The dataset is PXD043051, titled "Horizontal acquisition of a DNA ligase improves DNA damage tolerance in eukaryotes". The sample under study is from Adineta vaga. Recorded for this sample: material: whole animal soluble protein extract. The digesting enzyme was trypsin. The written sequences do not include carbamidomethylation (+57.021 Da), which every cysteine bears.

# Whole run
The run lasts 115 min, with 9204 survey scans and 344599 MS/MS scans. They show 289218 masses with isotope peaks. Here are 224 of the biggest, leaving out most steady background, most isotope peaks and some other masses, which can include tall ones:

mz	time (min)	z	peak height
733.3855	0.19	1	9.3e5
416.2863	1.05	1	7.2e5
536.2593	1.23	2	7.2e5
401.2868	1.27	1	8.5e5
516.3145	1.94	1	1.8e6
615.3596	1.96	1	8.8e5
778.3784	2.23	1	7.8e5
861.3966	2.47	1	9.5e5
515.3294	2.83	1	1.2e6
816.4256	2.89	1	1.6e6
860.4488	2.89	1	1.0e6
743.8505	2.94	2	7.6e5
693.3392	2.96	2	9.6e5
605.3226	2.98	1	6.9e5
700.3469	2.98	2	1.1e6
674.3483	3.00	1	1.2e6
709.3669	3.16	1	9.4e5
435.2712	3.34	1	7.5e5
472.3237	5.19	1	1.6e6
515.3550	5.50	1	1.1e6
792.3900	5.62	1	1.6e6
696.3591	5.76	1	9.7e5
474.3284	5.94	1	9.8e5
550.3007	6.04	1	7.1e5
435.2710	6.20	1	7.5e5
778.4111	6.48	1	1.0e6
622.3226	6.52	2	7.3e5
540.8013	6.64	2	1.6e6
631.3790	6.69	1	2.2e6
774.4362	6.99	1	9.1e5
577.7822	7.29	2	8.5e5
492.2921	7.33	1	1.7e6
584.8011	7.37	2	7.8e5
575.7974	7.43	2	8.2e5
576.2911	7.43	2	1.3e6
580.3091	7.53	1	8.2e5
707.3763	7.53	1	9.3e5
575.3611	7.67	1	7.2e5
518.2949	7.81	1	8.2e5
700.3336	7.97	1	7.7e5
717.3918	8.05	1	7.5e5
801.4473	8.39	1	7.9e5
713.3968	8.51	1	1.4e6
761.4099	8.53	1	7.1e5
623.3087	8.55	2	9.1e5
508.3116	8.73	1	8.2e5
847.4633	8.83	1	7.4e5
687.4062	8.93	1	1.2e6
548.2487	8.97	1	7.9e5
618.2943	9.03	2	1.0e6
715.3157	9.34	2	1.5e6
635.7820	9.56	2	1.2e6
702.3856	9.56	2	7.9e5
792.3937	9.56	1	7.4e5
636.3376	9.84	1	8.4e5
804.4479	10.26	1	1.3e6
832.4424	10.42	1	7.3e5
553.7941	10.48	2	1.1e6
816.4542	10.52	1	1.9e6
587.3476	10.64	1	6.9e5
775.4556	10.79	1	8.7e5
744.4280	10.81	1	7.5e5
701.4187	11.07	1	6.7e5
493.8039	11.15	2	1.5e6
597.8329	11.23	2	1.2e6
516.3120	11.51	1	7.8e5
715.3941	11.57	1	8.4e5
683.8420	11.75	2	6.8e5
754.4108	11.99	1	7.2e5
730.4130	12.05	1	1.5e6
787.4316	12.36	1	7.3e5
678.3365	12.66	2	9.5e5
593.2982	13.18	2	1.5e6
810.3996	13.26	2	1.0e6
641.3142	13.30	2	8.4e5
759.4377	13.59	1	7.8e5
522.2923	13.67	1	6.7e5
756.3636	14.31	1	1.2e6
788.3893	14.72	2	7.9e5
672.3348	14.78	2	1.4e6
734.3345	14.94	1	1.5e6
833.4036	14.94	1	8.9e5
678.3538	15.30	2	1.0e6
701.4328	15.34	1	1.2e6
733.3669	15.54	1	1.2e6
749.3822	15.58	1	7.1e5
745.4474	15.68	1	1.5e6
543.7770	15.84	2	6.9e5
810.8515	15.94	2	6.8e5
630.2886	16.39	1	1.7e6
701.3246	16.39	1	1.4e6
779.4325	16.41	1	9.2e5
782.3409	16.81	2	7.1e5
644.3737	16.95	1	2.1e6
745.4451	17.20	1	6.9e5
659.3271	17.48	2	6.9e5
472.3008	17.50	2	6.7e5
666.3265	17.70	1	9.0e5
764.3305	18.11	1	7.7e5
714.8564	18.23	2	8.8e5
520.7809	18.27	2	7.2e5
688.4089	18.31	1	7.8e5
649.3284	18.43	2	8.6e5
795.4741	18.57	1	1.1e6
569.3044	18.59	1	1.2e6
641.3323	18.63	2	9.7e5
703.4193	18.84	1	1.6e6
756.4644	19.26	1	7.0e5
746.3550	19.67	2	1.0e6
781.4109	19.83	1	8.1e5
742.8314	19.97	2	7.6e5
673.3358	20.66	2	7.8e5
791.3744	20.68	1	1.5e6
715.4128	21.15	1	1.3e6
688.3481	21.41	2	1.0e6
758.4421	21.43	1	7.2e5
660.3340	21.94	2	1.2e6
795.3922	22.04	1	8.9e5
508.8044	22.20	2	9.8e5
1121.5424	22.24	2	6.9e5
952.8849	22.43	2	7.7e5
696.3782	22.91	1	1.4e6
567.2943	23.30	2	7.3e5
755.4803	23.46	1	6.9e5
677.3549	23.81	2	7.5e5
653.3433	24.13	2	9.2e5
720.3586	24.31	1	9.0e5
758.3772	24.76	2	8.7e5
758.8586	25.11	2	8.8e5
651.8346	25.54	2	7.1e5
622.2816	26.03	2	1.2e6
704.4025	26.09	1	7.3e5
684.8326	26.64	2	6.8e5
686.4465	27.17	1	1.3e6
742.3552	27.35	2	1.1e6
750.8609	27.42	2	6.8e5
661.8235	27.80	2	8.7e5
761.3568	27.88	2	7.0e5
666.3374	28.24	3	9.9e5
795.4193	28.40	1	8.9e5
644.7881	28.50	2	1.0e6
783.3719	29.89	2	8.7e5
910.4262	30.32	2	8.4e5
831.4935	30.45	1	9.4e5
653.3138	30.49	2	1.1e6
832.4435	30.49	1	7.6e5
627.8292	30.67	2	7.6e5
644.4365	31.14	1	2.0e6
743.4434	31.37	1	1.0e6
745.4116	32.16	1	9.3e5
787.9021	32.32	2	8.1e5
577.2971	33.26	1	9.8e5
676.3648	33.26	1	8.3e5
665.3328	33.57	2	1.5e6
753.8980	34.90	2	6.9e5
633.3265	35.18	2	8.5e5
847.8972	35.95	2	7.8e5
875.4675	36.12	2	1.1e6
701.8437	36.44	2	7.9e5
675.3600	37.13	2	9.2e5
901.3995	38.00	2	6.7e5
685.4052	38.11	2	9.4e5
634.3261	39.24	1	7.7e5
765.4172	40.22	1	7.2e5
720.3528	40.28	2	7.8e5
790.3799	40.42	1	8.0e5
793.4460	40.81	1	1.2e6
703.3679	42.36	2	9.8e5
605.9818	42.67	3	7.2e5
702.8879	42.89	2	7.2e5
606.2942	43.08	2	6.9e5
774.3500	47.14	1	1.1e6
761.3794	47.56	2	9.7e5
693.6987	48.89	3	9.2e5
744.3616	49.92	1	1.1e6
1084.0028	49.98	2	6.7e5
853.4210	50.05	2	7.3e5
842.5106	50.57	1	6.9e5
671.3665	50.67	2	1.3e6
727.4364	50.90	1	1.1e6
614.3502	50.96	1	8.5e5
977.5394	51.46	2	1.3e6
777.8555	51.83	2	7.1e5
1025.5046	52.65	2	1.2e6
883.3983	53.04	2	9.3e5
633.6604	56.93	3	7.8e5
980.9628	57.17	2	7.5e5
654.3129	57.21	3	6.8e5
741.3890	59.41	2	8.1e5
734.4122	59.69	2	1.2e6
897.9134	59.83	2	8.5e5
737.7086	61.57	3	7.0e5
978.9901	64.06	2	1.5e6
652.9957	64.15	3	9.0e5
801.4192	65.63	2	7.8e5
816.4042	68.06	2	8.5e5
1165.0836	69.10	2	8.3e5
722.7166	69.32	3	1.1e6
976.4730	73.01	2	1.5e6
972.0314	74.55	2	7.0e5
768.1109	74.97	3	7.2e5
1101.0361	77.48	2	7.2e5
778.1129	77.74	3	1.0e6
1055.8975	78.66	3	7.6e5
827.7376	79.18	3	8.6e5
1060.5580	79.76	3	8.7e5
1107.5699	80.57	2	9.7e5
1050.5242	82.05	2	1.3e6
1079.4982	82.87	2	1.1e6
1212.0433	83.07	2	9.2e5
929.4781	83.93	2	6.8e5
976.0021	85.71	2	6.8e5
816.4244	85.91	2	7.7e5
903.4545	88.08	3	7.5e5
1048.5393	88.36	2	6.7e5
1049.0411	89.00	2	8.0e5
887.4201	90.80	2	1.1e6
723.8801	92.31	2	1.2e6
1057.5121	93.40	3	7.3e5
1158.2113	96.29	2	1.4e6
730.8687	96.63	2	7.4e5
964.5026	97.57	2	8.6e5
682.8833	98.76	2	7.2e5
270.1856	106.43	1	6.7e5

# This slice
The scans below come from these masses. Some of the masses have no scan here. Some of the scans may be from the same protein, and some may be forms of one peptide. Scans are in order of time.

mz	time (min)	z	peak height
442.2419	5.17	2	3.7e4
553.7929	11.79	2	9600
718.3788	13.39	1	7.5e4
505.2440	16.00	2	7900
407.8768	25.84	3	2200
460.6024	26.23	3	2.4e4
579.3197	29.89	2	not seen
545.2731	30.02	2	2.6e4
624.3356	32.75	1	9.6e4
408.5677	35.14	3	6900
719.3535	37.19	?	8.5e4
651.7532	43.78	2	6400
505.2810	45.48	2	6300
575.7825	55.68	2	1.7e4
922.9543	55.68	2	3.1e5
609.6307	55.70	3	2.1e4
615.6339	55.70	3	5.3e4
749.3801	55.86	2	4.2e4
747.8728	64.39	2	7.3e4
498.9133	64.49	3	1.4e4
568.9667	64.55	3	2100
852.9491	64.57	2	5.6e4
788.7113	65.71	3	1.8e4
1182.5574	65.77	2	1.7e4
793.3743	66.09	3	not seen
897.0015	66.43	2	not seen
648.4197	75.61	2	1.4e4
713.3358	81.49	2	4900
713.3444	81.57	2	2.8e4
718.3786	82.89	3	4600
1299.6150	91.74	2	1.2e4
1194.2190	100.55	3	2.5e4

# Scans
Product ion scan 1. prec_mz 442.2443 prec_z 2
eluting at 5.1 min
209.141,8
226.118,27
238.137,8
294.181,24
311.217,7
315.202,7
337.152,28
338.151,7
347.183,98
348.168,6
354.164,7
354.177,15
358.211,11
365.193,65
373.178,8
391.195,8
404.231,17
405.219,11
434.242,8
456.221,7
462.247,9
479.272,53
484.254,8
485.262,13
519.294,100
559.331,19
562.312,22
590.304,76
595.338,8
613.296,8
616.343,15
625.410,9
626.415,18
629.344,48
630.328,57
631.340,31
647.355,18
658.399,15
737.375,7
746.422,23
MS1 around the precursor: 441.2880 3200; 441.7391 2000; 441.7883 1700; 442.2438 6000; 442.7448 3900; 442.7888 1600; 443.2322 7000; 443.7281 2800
Peptide call: HVQPQFK, 0.99
Labelled peaks: a2 (209.141) | internal QP (226.118) | y2 (294.181) | b3-H2O (347.183) | b3-NH3 (348.168) | internal QPQ (354.177) | b3 (365.193) | y3-H2O (404.231) | b4 (462.247) | y4 (519.294) | a5 (562.312) | b5 (590.304) | y5-NH3 (630.328) | y5 (647.355) | b6 (737.375) | y6 (746.422)

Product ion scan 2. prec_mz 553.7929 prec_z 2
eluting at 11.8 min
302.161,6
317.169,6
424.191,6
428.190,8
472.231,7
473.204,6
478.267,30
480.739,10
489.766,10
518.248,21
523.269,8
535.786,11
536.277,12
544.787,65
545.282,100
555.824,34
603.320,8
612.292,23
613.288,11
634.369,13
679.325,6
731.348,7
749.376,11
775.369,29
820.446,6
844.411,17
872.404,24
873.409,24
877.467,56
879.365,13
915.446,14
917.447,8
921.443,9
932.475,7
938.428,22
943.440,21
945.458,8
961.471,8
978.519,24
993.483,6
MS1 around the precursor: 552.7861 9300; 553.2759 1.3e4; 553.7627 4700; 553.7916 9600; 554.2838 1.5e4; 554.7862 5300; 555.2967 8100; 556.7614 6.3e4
Peptide call: QTGWRPYAK, 0.99
Labelled peaks: b8-NH3²⁺ (472.231) | y4 (478.267) | b8²⁺ (480.739) | y8²⁺ (489.766) | precursor-H2O²⁺ (544.787) | precursor-NH3²⁺ (545.282) | b5-NH3 (612.292) | y5 (634.369) | y6 (820.446) | b7-NH3 (872.404) | b7-NH3 13C (873.409) | y7 (877.467) | b8-NH3 (943.440) | y8 (978.519)

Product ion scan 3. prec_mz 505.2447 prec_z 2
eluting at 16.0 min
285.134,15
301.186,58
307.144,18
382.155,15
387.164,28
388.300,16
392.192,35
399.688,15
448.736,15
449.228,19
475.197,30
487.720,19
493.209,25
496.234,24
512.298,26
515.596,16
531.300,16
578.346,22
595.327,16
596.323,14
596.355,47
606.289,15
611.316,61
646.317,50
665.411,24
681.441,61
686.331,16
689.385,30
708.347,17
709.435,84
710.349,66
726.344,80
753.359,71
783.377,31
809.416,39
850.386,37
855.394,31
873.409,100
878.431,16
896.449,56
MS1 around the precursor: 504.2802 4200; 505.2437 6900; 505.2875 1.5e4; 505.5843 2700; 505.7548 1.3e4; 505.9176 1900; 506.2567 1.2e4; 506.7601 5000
Peptide call: QQFIEGCK, 0.99
Labelled peaks: y2 (307.144) | b3-NH3 (387.164) | y4-H2O (475.197) | y4 (493.209) | precursor-H2O²⁺ (496.234) | y5 (606.289) | b5 (646.317) | y6 (753.359)

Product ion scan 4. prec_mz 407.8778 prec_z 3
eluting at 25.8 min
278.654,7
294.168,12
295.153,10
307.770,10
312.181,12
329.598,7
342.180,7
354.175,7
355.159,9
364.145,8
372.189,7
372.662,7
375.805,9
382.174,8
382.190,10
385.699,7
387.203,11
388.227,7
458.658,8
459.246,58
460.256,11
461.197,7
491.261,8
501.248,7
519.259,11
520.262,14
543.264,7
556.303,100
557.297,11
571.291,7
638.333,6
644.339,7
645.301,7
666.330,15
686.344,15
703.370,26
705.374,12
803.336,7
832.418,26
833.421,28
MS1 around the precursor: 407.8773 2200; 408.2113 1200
Peptide call: FNKEFPFHR, 0.99
Labelled peaks: y4²⁺ (278.654) | y2-H2O (294.168) | y2-NH3 (295.153) | y2 (312.181) | internal NKE (372.189) | b6²⁺ (382.190) | y3 (459.246) | a4 (491.261) | b4-H2O (501.248) | b4 (519.259) | y4 (556.303) | a5 (638.333) | b5 (666.330) | y5-NH3 (686.344) | y5 (703.370) | y6 (832.418) | y6 13C (833.421)

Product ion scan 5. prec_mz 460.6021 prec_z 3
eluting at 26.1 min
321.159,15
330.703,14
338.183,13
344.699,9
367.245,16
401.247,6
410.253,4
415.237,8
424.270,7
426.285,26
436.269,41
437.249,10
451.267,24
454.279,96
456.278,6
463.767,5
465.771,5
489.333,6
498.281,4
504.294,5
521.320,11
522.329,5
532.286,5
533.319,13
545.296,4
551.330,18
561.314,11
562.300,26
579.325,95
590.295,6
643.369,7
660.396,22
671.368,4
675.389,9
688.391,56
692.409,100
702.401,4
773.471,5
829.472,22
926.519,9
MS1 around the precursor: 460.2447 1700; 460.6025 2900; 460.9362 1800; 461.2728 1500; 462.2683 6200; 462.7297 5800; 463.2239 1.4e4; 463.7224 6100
Peptide call: RPISPHIQIYR, 0.50 or RPISPHLQIYR, 0.50
Labelled peaks (first sequence): y2-NH3 (321.159) | y2 (338.183) | b6²⁺ (344.699) | b3 (367.245) | b7²⁺ (401.247) | y6²⁺ (415.237) | a4 (426.285) | b4-H2O (436.269) | b4-NH3 (437.249) | y3 (451.267) | b4 (454.279) | y7²⁺ (463.767) | y8-H2O²⁺ (498.281) | internal PISPH (532.286) | b5-H2O (533.319) | b5 (551.330) | y4-H2O (561.314) | y4-NH3 (562.300) | y4 (579.325) | a6 (660.396) | b6-NH3 (671.368) | y5-NH3 (675.389) | b6 (688.391) | y5 (692.409) | y6 (829.472) | y7 (926.519)

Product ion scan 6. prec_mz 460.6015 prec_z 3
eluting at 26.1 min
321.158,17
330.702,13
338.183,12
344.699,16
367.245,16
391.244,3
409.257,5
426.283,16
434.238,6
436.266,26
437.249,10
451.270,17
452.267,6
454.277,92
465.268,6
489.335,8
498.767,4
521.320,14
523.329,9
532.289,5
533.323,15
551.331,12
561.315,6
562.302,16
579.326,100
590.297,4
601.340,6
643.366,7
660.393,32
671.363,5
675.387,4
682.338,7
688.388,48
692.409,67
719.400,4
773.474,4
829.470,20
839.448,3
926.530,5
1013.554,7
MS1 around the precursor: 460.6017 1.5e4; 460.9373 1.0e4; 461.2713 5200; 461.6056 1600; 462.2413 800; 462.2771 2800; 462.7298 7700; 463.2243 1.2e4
Peptide call: RPISPHIQIYR, 0.50 or RPISPHLQIYR, 0.50
Labelled peaks (first sequence): y2-NH3 (321.158) | y2 (338.183) | b6²⁺ (344.699) | b3 (367.245) | a4 (426.283) | y3-NH3 (434.238) | b4-H2O (436.266) | b4-NH3 (437.249) | y3 (451.270) | b4 (454.277) | b8²⁺ (465.268) | y8-NH3²⁺ (498.767) | internal PISPH (532.289) | b5-H2O (533.323) | b5 (551.331) | y4-H2O (561.315) | y4-NH3 (562.302) | y4 (579.326) | a6 (660.393) | b6-NH3 (671.363) | y5-NH3 (675.387) | b6 (688.388) | y5 (692.409) | y6 (829.470) | y8 (1013.554)

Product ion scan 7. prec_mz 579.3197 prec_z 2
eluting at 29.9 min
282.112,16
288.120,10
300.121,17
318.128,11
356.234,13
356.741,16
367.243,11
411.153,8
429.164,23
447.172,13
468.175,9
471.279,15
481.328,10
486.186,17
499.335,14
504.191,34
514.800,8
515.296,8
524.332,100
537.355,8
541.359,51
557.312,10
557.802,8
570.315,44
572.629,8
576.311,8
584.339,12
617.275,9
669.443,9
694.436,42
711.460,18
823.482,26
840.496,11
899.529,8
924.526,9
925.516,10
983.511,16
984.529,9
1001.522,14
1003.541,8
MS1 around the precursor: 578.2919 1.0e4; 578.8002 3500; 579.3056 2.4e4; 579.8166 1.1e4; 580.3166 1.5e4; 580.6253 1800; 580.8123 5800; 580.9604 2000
Peptide call: [Acetyl]-SSTEGIPIRR, 0.99
Labelled peaks: internal TEG (288.120) | b3-H2O (300.121) | b3 (318.128) | y6²⁺ (356.234) | internal PIR (367.243) | b4-H2O (429.164) | b4 (447.172) | y8²⁺ (471.279) | b5-H2O (486.186) | b5 (504.191) | y9²⁺ (514.800) | y4-NH3 (524.332) | y4 (541.359) | precursor-H2O²⁺ (570.315) | b6 (617.275) | y6-NH3 (694.436) | y6 (711.460) | y7-NH3 (823.482) | y7 (840.496) | y8-NH3 (924.526) | b9 (983.511)

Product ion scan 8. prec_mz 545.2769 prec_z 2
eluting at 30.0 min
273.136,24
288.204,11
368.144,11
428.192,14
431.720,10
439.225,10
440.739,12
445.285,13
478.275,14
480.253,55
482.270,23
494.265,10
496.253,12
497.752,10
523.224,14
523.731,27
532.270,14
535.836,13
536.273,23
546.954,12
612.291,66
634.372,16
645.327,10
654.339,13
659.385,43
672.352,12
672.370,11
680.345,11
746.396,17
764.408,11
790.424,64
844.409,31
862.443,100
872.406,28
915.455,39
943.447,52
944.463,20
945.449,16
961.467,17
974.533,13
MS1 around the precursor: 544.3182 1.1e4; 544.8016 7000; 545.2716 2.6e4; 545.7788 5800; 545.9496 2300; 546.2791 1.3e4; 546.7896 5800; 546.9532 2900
Peptide call: [Gln->pyro-Glu]-QTGWRPYAK, 0.95
Labelled peaks: b7-NH3²⁺ (428.192) | y4 (478.275) | precursor-H2O²⁺ (536.273) | b5 (612.291) | y5 (634.372) | a7 (844.409) | b7 (872.406) | a8 (915.455) | b8 (943.447)

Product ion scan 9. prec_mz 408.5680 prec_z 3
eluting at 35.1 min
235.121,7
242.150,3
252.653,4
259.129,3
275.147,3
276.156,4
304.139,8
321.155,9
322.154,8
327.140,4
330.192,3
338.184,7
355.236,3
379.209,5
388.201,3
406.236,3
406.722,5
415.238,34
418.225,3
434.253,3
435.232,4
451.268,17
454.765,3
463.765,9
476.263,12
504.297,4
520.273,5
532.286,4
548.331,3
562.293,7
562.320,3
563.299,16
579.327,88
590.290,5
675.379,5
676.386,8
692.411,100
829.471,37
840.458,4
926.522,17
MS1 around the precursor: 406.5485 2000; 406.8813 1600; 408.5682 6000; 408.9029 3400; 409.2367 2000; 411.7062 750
Peptide call: PISPHIQIYR, 0.50 or PISPHLQIYR, 0.50
Labelled peaks (first sequence): internal PH (235.121) | internal IQ (242.150) | internal SPH-H2O (304.139) | y2-NH3 (321.155) | internal SPH (322.154) | y2 (338.184) | internal IQI (355.236) | internal HIQ (379.209) | y6-NH3²⁺ (406.722) | y6²⁺ (415.238) | y3 (451.268) | y7²⁺ (463.765) | internal PHIQ (476.263) | a5 (504.297) | b5 (532.286) | y4 (579.327) | y5-NH3 (675.379) | y5 (692.411) | y6 (829.471) | y7 (926.522)

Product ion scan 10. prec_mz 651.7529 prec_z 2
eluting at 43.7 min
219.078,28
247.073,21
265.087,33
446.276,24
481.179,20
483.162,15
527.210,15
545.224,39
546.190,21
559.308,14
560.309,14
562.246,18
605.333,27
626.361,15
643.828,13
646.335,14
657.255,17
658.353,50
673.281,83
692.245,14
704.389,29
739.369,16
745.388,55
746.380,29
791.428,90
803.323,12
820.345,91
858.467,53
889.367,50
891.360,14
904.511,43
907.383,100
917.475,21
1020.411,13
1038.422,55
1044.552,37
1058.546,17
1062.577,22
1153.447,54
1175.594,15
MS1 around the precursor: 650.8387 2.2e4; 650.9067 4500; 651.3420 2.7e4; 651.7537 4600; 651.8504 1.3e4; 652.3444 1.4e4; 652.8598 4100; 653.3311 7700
Peptide call: KEGDDQFSMDM, 0.99
Labelled peaks: internal SM (219.078) | y2-H2O (247.073) | y2 (265.087) | internal FSMD (481.179) | y4 (483.162) | b5-H2O (527.210) | b5 (545.224) | b6 (673.281) | b7-NH3 (803.323) | b7 (820.345) | b8-H2O (889.367) | b8 (907.383) | b9-H2O (1020.411) | b9 (1038.422) | b10 (1153.447)

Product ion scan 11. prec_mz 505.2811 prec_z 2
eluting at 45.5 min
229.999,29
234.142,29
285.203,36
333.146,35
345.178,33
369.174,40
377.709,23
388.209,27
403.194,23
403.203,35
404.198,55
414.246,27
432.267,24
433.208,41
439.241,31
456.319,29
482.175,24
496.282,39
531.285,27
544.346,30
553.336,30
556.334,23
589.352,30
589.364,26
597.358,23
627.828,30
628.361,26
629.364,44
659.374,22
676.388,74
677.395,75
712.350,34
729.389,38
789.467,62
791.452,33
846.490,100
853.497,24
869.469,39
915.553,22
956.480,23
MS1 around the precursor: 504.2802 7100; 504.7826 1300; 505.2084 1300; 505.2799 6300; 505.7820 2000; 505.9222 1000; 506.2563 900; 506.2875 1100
Peptide call: YGLSIIESK, 0.95
Labelled peaks: y2 (234.142) | y3-H2O (345.178) | b4-H2O (403.194) | y5 (589.352) | b6-H2O (629.364) | y6 (676.388) | y7 (789.467) | y8 (846.490)

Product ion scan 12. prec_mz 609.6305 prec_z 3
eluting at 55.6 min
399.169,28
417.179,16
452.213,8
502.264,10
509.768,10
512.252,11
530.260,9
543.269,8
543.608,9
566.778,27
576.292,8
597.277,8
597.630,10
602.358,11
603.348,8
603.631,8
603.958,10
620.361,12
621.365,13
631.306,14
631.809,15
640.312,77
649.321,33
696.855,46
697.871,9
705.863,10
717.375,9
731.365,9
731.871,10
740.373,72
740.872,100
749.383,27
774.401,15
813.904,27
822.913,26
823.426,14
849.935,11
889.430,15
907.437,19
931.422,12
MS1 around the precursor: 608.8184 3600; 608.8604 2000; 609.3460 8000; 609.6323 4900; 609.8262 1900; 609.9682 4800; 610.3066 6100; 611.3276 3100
Peptide call: unknown

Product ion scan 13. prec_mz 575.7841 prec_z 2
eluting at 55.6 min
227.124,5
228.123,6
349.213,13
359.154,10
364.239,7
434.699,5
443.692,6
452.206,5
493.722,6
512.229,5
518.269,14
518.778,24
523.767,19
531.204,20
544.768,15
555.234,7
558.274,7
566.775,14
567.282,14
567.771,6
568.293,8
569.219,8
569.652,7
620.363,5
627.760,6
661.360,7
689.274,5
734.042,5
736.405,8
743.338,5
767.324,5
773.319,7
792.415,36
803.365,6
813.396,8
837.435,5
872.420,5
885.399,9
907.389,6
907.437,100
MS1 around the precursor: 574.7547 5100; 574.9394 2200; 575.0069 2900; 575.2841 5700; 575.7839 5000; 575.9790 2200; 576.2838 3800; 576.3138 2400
Peptide call: DKDGDGTITTK, 0.99
Labelled peaks: b3 (359.154) | b9-NH3²⁺ (443.692) | b9²⁺ (452.206) | b10-H2O²⁺ (493.722) | y10²⁺ (518.269) | b5 (531.204) | precursor-H2O²⁺ (566.775) | y6 (620.363) | b7 (689.274) | y8 (792.415) | b9-H2O (885.399) | y9 (907.437)

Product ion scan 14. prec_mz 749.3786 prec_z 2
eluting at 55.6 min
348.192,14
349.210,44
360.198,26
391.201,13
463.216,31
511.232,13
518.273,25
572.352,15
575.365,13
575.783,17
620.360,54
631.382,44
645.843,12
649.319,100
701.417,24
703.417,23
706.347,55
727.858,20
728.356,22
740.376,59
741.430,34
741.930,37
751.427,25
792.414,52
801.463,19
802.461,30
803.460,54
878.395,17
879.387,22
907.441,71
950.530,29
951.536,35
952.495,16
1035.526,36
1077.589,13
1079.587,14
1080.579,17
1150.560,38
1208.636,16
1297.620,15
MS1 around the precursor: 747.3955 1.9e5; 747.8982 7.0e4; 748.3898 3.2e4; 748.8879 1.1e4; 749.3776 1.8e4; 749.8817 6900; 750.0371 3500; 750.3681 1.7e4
Relative to scan 13, this peptide measures about 347.19 Da heavier. Recurring here: that scan's y6, y8, y9 and y10²⁺. Moved by the same mass: scan 13's b3 to 706.347 (b6 here), b5 to 878.395 (b8 here).
Peptide call: SLFDKDGDGTITTK, 0.99
Labelled peaks: b3 (348.192) | y3 (349.210) | internal FDK (391.201) | b4 (463.216) | y10²⁺ (518.273) | y11²⁺ (575.783) | y6 (620.360) | y12²⁺ (649.319) | b6 (706.347) | precursor-H2O²⁺ (740.376) | y8 (792.414) | b8 (878.395) | y9 (907.441) | y10 (1035.526) | y11 (1150.560) | y12 (1297.620)

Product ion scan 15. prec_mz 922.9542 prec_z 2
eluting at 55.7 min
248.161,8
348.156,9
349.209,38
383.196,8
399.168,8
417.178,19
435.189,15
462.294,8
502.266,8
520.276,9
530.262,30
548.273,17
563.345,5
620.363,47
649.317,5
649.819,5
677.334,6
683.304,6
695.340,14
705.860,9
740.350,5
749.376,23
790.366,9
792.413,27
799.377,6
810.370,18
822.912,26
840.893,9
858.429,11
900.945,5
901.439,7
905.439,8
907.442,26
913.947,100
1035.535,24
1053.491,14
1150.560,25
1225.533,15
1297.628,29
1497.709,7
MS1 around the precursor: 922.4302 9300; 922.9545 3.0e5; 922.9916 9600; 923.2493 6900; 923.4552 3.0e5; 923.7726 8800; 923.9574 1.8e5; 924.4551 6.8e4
Against scan 14, this peptide measures about 347.15 Da heavier. The peaks in common include scan 14's y3, y6, y8, y9, y10, y11, y12 and y12²⁺. Moved by the same mass, divided by the ion's charge: that scan's b3 to 695.340 (b6 here), b4 to 810.370 (b7 here), b6 to 1053.491 (b9 here), b8 to 1225.533 (b11 here), y11²⁺ to 749.376 (y14²⁺ here).
Peptide call: EAFSLFDKDGDGTITTK, 0.99
Labelled peaks: y2 (248.161) | b3 (348.156) | y3 (349.209) | b4-H2O (417.178) | b4 (435.189) | y4 (462.294) | a5 (520.276) | b5-H2O (530.262) | b5 (548.273) | y5 (563.345) | y6 (620.363) | y12²⁺ (649.317) | y12²⁺ 13C (649.819) | b6-H2O (677.334) | b13-H2O²⁺ (683.304) | b6 (695.340) | y13²⁺ (705.860) | y14²⁺ (749.376) | b15-H2O²⁺ (790.366) | y8 (792.413) | b15²⁺ (799.377) | b7 (810.370) | y15²⁺ (822.912) | b16-H2O²⁺ (840.893) | y16²⁺ (858.429) | y9 (907.442) | precursor-H2O²⁺ (913.947) | y10 (1035.535) | b9 (1053.491) | y11 (1150.560) | b11 (1225.533) | y12 (1297.628)

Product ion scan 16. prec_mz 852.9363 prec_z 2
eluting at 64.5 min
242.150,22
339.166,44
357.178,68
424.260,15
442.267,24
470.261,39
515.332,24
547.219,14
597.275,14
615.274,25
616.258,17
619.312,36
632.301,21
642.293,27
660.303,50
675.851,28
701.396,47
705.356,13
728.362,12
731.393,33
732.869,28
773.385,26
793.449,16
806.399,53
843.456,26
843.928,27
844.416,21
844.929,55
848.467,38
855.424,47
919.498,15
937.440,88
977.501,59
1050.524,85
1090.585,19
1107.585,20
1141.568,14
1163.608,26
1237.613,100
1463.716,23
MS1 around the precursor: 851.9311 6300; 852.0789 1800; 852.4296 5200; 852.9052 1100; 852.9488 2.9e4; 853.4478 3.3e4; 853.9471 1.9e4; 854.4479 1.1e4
Peptide call: LQSNGDIEFGELNIR, 0.90
Labelled peaks: b2 (242.150) | internal ELN-H2O (339.166) | internal ELN (357.178) | internal ELNI (470.261) | y4 (515.332) | b6 (615.274) | y6 (701.396) | b7 (728.362) | precursor-H2O²⁺ (843.928) | precursor-NH3²⁺ (844.416) | y7 (848.467) | y8 (977.501) | y9 (1090.585) | y13 (1463.716)

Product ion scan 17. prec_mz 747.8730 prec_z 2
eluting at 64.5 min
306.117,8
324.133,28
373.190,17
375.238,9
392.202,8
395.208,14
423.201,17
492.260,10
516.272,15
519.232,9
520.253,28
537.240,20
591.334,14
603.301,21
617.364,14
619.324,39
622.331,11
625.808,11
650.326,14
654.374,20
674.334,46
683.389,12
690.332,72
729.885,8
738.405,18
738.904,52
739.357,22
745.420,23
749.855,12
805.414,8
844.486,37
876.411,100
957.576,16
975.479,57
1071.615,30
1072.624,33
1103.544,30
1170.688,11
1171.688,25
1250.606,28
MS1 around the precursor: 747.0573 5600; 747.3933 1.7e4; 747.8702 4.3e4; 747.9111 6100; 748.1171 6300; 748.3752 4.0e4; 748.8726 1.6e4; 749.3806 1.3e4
Peptide call: FPFQVWSSGFHR, 0.99
Labelled peaks: internal PFQ (373.190) | b3 (392.202) | a4 (492.260) | y4 (516.272) | b4 (520.253) | y5 (603.301) | b5 (619.324) | y10²⁺ (625.808) | y11²⁺ (674.334) | y6 (690.332) | precursor-NH3²⁺ (739.357) | y7 (876.411) | y8 (975.479) | y9 (1103.544) | y10 (1250.606)
Another precursor seems to contribute: EGHVNIVQELLSR [z=2] - b3 (324.133) | y3 (375.238) | b4 (423.201) | b5 (537.240) | y5 (617.364) | b6 (650.326) | y6 (745.420) | y7 (844.486) | y8 (957.576) | y9 (1071.615) | y10 (1170.688)

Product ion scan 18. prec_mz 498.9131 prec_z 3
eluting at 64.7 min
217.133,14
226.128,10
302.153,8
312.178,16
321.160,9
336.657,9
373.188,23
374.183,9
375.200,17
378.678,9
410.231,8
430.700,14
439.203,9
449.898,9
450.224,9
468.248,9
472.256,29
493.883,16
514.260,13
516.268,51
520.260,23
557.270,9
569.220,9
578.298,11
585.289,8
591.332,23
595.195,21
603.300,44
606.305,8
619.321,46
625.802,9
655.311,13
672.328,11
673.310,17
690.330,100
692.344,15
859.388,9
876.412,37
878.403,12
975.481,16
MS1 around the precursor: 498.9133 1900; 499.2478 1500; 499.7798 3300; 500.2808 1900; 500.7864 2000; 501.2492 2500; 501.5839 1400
The same neutral mass as scan 17, in a different charge state and at about the same time. The peaks in common include that scan's b4, b5, y4, y5, y6, y7, y8 and y10²⁺.
Peptide call: FPFQVWSSGFHR, 0.99
Labelled peaks: a2 (217.133) | y5²⁺ (302.153) | y2 (312.178) | internal PFQ (373.188) | b3-H2O (374.183) | internal FQV (375.200) | internal PFQV (472.256) | y4 (516.268) | b4 (520.260) | y5-H2O (585.289) | a5 (591.332) | y5 (603.300) | b5 (619.321) | y10²⁺ (625.802) | y6-H2O (672.328) | y6-NH3 (673.310) | y6 (690.330) | y7-NH3 (859.388) | y7 (876.412) | y8 (975.481)

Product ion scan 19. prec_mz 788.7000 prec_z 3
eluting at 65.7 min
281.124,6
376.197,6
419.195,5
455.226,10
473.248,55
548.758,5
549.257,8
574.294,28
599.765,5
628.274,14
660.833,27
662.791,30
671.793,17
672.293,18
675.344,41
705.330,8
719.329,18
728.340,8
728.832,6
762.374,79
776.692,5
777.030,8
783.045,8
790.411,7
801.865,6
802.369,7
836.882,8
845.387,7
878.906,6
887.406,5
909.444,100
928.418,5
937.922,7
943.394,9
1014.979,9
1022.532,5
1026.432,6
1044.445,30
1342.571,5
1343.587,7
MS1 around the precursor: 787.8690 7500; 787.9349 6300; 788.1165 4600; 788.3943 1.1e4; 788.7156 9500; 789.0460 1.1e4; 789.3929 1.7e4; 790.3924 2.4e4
Peptide call: DMPLHYGETPGGSIFSTTPGGSR, 0.99
Labelled peaks: y4 (376.197) | y9²⁺ (455.226) | y5 (473.248) | y6 (574.294) | b11²⁺ (599.765) | b12²⁺ (628.274) | y14²⁺ (660.833) | b13-H2O²⁺ (662.791) | b13²⁺ (671.793) | b13²⁺ 13C (672.293) | y7 (675.344) | b14-H2O²⁺ (719.329) | b14²⁺ (728.340) | y8 (762.374) | b15²⁺ (801.865) | b15²⁺ 13C (802.369) | b16²⁺ (845.387) | y9 (909.444) | b8 (943.394) | y10 (1022.532) | b9-H2O (1026.432) | b9 (1044.445) | b13 (1342.571)

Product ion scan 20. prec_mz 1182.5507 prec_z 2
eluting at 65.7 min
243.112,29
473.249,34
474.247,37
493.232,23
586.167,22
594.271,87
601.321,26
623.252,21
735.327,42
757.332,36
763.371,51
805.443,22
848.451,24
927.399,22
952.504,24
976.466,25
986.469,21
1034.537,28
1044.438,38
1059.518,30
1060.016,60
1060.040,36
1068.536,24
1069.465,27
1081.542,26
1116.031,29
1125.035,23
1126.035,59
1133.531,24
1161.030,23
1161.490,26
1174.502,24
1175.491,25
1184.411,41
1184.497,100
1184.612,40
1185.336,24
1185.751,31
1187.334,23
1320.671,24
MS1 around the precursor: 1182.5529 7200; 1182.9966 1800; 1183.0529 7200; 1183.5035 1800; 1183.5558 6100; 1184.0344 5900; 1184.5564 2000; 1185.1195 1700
Peptide call: DMPLHYGETPGGSIFSTTPGGSR, 0.90
Labelled peaks: y5 (473.249) | b5 (594.271) | b6 (757.332) | b9 (1044.438) | y21²⁺ (1059.518) | y21²⁺ 13C (1060.016) | y22-H2O²⁺ (1116.031) | y22²⁺ (1125.035) | y14 (1320.671)

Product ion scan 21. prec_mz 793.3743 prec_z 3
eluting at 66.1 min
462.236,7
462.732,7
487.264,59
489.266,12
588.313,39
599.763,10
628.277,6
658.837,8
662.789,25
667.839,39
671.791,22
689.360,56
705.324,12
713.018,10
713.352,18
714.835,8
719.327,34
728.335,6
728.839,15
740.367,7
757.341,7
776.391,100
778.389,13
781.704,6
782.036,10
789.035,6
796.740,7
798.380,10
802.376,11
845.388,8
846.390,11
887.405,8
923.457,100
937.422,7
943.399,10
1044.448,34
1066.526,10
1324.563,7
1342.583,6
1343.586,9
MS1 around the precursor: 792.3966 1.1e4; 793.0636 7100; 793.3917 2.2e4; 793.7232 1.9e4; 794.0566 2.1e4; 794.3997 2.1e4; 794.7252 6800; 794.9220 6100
Compared with scan 20, this peptide measures about 14.01 Da heavier. Recurring here: that scan's b6 and b9. Moved by the same mass, divided by the ion's charge: that scan's y5 to 487.264, y21²⁺ to 1066.526.
Peptide call: DMPLHYGETPGGSIFSTTPGGSR[Methyl], 0.85
Labelled peaks: y9²⁺ (462.236) | y5 (487.264) | y6 (588.313) | b11²⁺ (599.763) | b12²⁺ (628.277) | y14-H2O²⁺ (658.837) | b13-H2O²⁺ (662.789) | y14²⁺ (667.839) | b13²⁺ (671.791) | y7 (689.360) | b14-H2O²⁺ (719.327) | b14²⁺ (728.335) | b6 (757.341) | y8 (776.391) | b16²⁺ (845.388) | y9 (923.457) | b18-H2O²⁺ (937.422) | b8 (943.399) | b9 (1044.448) | y21²⁺ (1066.526) | b13-H2O (1324.563) | b13 (1342.583) | b13 13C (1343.586)

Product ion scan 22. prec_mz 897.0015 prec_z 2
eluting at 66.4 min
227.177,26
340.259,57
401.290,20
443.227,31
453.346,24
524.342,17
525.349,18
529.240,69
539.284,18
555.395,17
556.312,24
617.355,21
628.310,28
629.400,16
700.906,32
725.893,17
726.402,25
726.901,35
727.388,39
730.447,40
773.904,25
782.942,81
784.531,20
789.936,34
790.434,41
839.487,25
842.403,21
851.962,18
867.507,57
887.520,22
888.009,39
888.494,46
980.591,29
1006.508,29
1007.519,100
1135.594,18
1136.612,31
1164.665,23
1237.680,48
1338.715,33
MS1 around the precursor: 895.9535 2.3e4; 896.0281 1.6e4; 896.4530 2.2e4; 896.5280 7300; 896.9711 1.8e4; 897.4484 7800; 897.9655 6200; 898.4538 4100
Peptide call: TLNNIQELHTLDIIR, 0.99
Labelled peaks: y3 (401.290) | b4 (443.227) | b5-NH3 (539.284) | b5 (556.312) | y5 (629.400) | y6 (730.447) | y13²⁺ (789.936) | y13²⁺ 13C (790.434) | y7 (867.507) | precursor-NH3²⁺ (888.494) | y8 (980.591)

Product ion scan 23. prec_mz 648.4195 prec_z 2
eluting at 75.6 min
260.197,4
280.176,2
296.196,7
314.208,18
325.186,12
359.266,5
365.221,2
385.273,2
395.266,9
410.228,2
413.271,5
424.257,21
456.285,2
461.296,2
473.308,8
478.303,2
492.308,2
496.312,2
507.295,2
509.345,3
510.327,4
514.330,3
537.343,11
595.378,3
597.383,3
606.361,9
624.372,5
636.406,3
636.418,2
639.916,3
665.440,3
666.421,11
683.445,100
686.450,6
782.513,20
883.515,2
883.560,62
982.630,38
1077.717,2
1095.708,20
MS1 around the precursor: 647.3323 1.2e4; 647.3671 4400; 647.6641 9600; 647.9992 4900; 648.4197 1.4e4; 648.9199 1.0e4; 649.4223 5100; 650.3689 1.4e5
Peptide call: TVLVTVPLNVLK, 0.99
Labelled peaks: y2 (260.197) | b3-H2O (296.196) | b3 (314.208) | internal PLN (325.186) | y3 (359.266) | b4-H2O (395.266) | internal VPLN (424.257) | y4-NH3 (456.285) | y4 (473.308) | b5-H2O (496.312) | internal PLNVL (537.343) | b6-H2O (595.378) | y6-NH3 (666.421) | y6 (683.445) | y7 (782.513) | y8 (883.560) | y9 (982.630) | y10 (1095.708)

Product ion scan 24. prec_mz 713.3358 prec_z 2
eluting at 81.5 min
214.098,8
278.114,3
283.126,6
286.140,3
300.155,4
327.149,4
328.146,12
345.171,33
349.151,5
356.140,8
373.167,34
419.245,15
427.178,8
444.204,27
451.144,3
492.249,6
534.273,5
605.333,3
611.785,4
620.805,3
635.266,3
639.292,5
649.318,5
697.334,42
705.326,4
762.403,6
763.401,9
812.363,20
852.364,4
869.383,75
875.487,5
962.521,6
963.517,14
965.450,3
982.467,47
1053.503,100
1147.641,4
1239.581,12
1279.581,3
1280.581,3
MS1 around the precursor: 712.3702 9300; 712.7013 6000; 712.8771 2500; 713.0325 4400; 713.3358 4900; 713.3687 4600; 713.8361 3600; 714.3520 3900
Peptide call: WWALGDYDMIR, 0.99
Labelled peaks: internal LGD (286.140) | a2 (345.171) | b2 (373.167) | y3 (419.245) | b3 (444.204) | internal GDYD (451.144) | y4 (534.273) | y10-NH3²⁺ (611.785) | y5 (697.334) | y6 (812.363) | y7-NH3 (852.364) | y7 (869.383) | y8 (982.467) | y9 (1053.503) | y10 (1239.581)

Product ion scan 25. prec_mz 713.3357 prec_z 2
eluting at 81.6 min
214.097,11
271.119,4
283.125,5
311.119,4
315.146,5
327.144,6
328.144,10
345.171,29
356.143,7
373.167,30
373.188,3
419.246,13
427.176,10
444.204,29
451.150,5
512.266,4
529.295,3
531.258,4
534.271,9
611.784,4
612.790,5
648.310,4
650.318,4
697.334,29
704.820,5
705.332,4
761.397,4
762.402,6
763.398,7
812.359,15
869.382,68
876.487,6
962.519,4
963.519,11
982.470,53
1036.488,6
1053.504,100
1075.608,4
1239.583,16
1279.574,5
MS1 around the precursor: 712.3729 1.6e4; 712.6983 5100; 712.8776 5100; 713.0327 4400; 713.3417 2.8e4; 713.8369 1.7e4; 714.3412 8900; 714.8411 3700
The same precursor as scan 24 and at about the same time. Shared peaks include that scan's y3, y4, y5, y6, y7, y8, y9 and y10.
Peptide call: WWALGDYDMIR, 0.99
Labelled peaks: a2 (345.171) | b2 (373.167) | y3 (419.246) | b3 (444.204) | internal GDYD (451.150) | y4 (534.271) | y10-NH3²⁺ (611.784) | y5 (697.334) | precursor-NH3²⁺ (704.820) | y6 (812.359) | y7 (869.382) | y8 (982.470) | y9 (1053.504) | y10 (1239.583)

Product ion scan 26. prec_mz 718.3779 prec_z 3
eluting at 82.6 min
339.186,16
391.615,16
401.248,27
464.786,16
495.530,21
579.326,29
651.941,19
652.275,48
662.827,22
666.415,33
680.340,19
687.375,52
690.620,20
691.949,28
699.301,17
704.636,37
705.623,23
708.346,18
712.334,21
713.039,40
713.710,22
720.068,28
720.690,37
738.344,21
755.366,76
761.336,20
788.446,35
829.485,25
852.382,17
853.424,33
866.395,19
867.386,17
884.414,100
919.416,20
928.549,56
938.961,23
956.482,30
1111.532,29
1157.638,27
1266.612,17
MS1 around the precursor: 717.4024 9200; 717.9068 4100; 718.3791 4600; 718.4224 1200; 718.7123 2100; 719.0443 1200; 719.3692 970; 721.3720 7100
Peptide call: no confident match

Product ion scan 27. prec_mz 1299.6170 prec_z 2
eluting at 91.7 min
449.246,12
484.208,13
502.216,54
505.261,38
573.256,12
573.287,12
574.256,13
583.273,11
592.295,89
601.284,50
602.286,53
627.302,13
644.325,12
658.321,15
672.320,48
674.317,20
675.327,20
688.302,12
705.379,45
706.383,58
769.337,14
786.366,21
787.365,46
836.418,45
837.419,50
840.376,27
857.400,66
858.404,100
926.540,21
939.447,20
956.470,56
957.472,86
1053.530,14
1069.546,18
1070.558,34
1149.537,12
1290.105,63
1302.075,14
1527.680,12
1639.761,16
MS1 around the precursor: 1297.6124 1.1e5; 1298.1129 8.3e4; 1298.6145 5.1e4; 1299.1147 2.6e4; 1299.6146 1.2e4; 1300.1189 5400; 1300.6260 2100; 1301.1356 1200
Peptide call: no reliable match

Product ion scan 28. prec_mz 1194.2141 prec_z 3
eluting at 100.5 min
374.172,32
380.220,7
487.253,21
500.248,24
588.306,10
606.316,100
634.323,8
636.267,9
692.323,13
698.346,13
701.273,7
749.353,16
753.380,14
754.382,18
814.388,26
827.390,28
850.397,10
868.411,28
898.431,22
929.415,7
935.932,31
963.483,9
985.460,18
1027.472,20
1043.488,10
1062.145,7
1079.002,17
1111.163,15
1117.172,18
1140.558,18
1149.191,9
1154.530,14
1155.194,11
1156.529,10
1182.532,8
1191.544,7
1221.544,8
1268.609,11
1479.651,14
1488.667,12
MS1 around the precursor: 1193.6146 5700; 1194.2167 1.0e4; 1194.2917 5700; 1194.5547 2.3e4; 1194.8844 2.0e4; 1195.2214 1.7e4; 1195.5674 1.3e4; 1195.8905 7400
Peptide call: SLGQNPTEAELQDMINEVDADGNGTIDFPEFLT, 0.90
Labelled peaks: internal FPE (374.172) | y3 (380.220) | internal PEFL (487.253) | b5 (500.248) | y5-H2O (588.306) | y5 (606.316) | b7 (698.346) | y6 (753.380) | b8 (827.390) | y7-H2O (850.397) | y7 (868.411) | b9 (898.431) | y8-H2O (963.483) | b10 (1027.472) | b11 (1140.558) | b12 (1268.609)

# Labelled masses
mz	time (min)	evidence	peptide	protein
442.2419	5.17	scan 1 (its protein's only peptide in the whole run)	HVQPQFK	Complex III subunit 9 (A0A815GEL3) (rests on one peptide)
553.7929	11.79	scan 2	QTGWRPYAK	Uncharacterized protein (A0A814HDT3)
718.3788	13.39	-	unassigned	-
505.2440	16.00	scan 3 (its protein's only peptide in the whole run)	QQFIEGCK	EF-hand domain-containing protein (A0A813RIJ1) (rests on one peptide)
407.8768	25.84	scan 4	FNKEFPFHR	Uncharacterized protein (A0A814HDT3)
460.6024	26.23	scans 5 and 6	RPISPHIQIYR (I or L uncertain)	Succinate dehydrogenase cytochrome b560 subunit, mitochondrial (A0A814ZH93)
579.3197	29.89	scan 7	[Acetyl]-SSTEGIPIRR	Chromo domain-containing protein (A0A813Z6V3)
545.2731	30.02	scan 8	[Gln->pyro-Glu]-QTGWRPYAK	Uncharacterized protein (A0A814HDT3)
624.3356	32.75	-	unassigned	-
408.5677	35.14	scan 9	PISPHIQIYR (I or L uncertain)	Succinate dehydrogenase cytochrome b560 subunit, mitochondrial (A0A814ZH93)
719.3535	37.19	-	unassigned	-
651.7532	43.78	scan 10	KEGDDQFSMDM	a variant or close relative of Chromo domain-containing protein (A0A813Z6V3)
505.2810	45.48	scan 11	YGLSIIESK	Amine oxidase (A0A814WKE5)
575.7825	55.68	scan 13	DKDGDGTITTK	EF-hand domain-containing protein (A0A814NND1)
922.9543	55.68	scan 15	EAFSLFDKDGDGTITTK	EF-hand domain-containing protein (A0A814NND1)
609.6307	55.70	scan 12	unassigned	-
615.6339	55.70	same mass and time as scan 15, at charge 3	EAFSLFDKDGDGTITTK	EF-hand domain-containing protein (A0A814NND1)
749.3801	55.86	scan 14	SLFDKDGDGTITTK	EF-hand domain-containing protein (A0A814NND1)
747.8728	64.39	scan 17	FPFQVWSSGFHR	Succinate dehydrogenase cytochrome b560 subunit, mitochondrial (A0A814ZH93)
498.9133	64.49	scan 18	FPFQVWSSGFHR	Succinate dehydrogenase cytochrome b560 subunit, mitochondrial (A0A814ZH93)
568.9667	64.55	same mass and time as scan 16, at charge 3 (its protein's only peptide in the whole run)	LQSNGDIEFGELNIR	G-protein coupled receptors family 3 profile domain-containing protein (A0A816AXR0) (rests on one peptide)
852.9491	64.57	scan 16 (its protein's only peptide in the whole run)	LQSNGDIEFGELNIR	G-protein coupled receptors family 3 profile domain-containing protein (A0A816AXR0) (rests on one peptide)
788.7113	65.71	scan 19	DMPLHYGETPGGSIFSTTPGGSR	Chromo domain-containing protein (A0A813Z6V3)
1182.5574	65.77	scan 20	DMPLHYGETPGGSIFSTTPGGSR	Chromo domain-containing protein (A0A813Z6V3)
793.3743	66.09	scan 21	DMPLHYGETPGGSIFSTTPGGSR[Methyl]	Chromo domain-containing protein (A0A813Z6V3)
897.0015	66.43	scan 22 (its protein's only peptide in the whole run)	TLNNIQELHTLDIIR	Uncharacterized protein (A0A818Q2N9) (rests on one peptide)
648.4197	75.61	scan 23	TVLVTVPLNVLK	Amine oxidase (A0A814WKE5)
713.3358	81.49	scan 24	WWALGDYDMIR	Amine oxidase (A0A814WKE5)
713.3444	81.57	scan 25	WWALGDYDMIR	Amine oxidase (A0A814WKE5)
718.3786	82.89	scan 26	unassigned	-
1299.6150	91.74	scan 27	unassigned	-
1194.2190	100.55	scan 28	SLGQNPTEAELQDMINEVDADGNGTIDFPEFLT	EF-hand domain-containing protein (A0A814NND1)

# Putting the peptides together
- Scans 2, 4 and 8: 2 peptides of Uncharacterized protein (EDS130_LOCUS15242, A0A814HDT3, Adineta ricciae). These scans cover residues 44-61 of its 146 residues.
- Scans 5, 6, 9, 17 and 18: 3 peptides of Succinate dehydrogenase cytochrome b560 subunit, mitochondrial (EDS130_LOCUS27571, A0A814ZH93, Adineta ricciae). These scans cover residues 59-81 of its 194 residues.
- Scans 7, 10, 19, 20 and 21: 3 peptides of Chromo domain-containing protein (EDS130_LOCUS22652, A0A813Z6V3, Adineta ricciae) or of its close relatives.
- Scans 11, 23, 24 and 25: 3 peptides of Amine oxidase (XAT740_LOCUS23812, A0A814WKE5, Adineta ricciae). These scans cover residues 115-123, 236-246 and 307-318 of its 489 residues.
- Scans 13, 14, 15 and 28: 4 peptides of EF-hand domain-containing protein (EDS130_LOCUS19626, A0A814NND1, Adineta ricciae). These scans cover residues 23-39 and 47-79 of its 157 residues.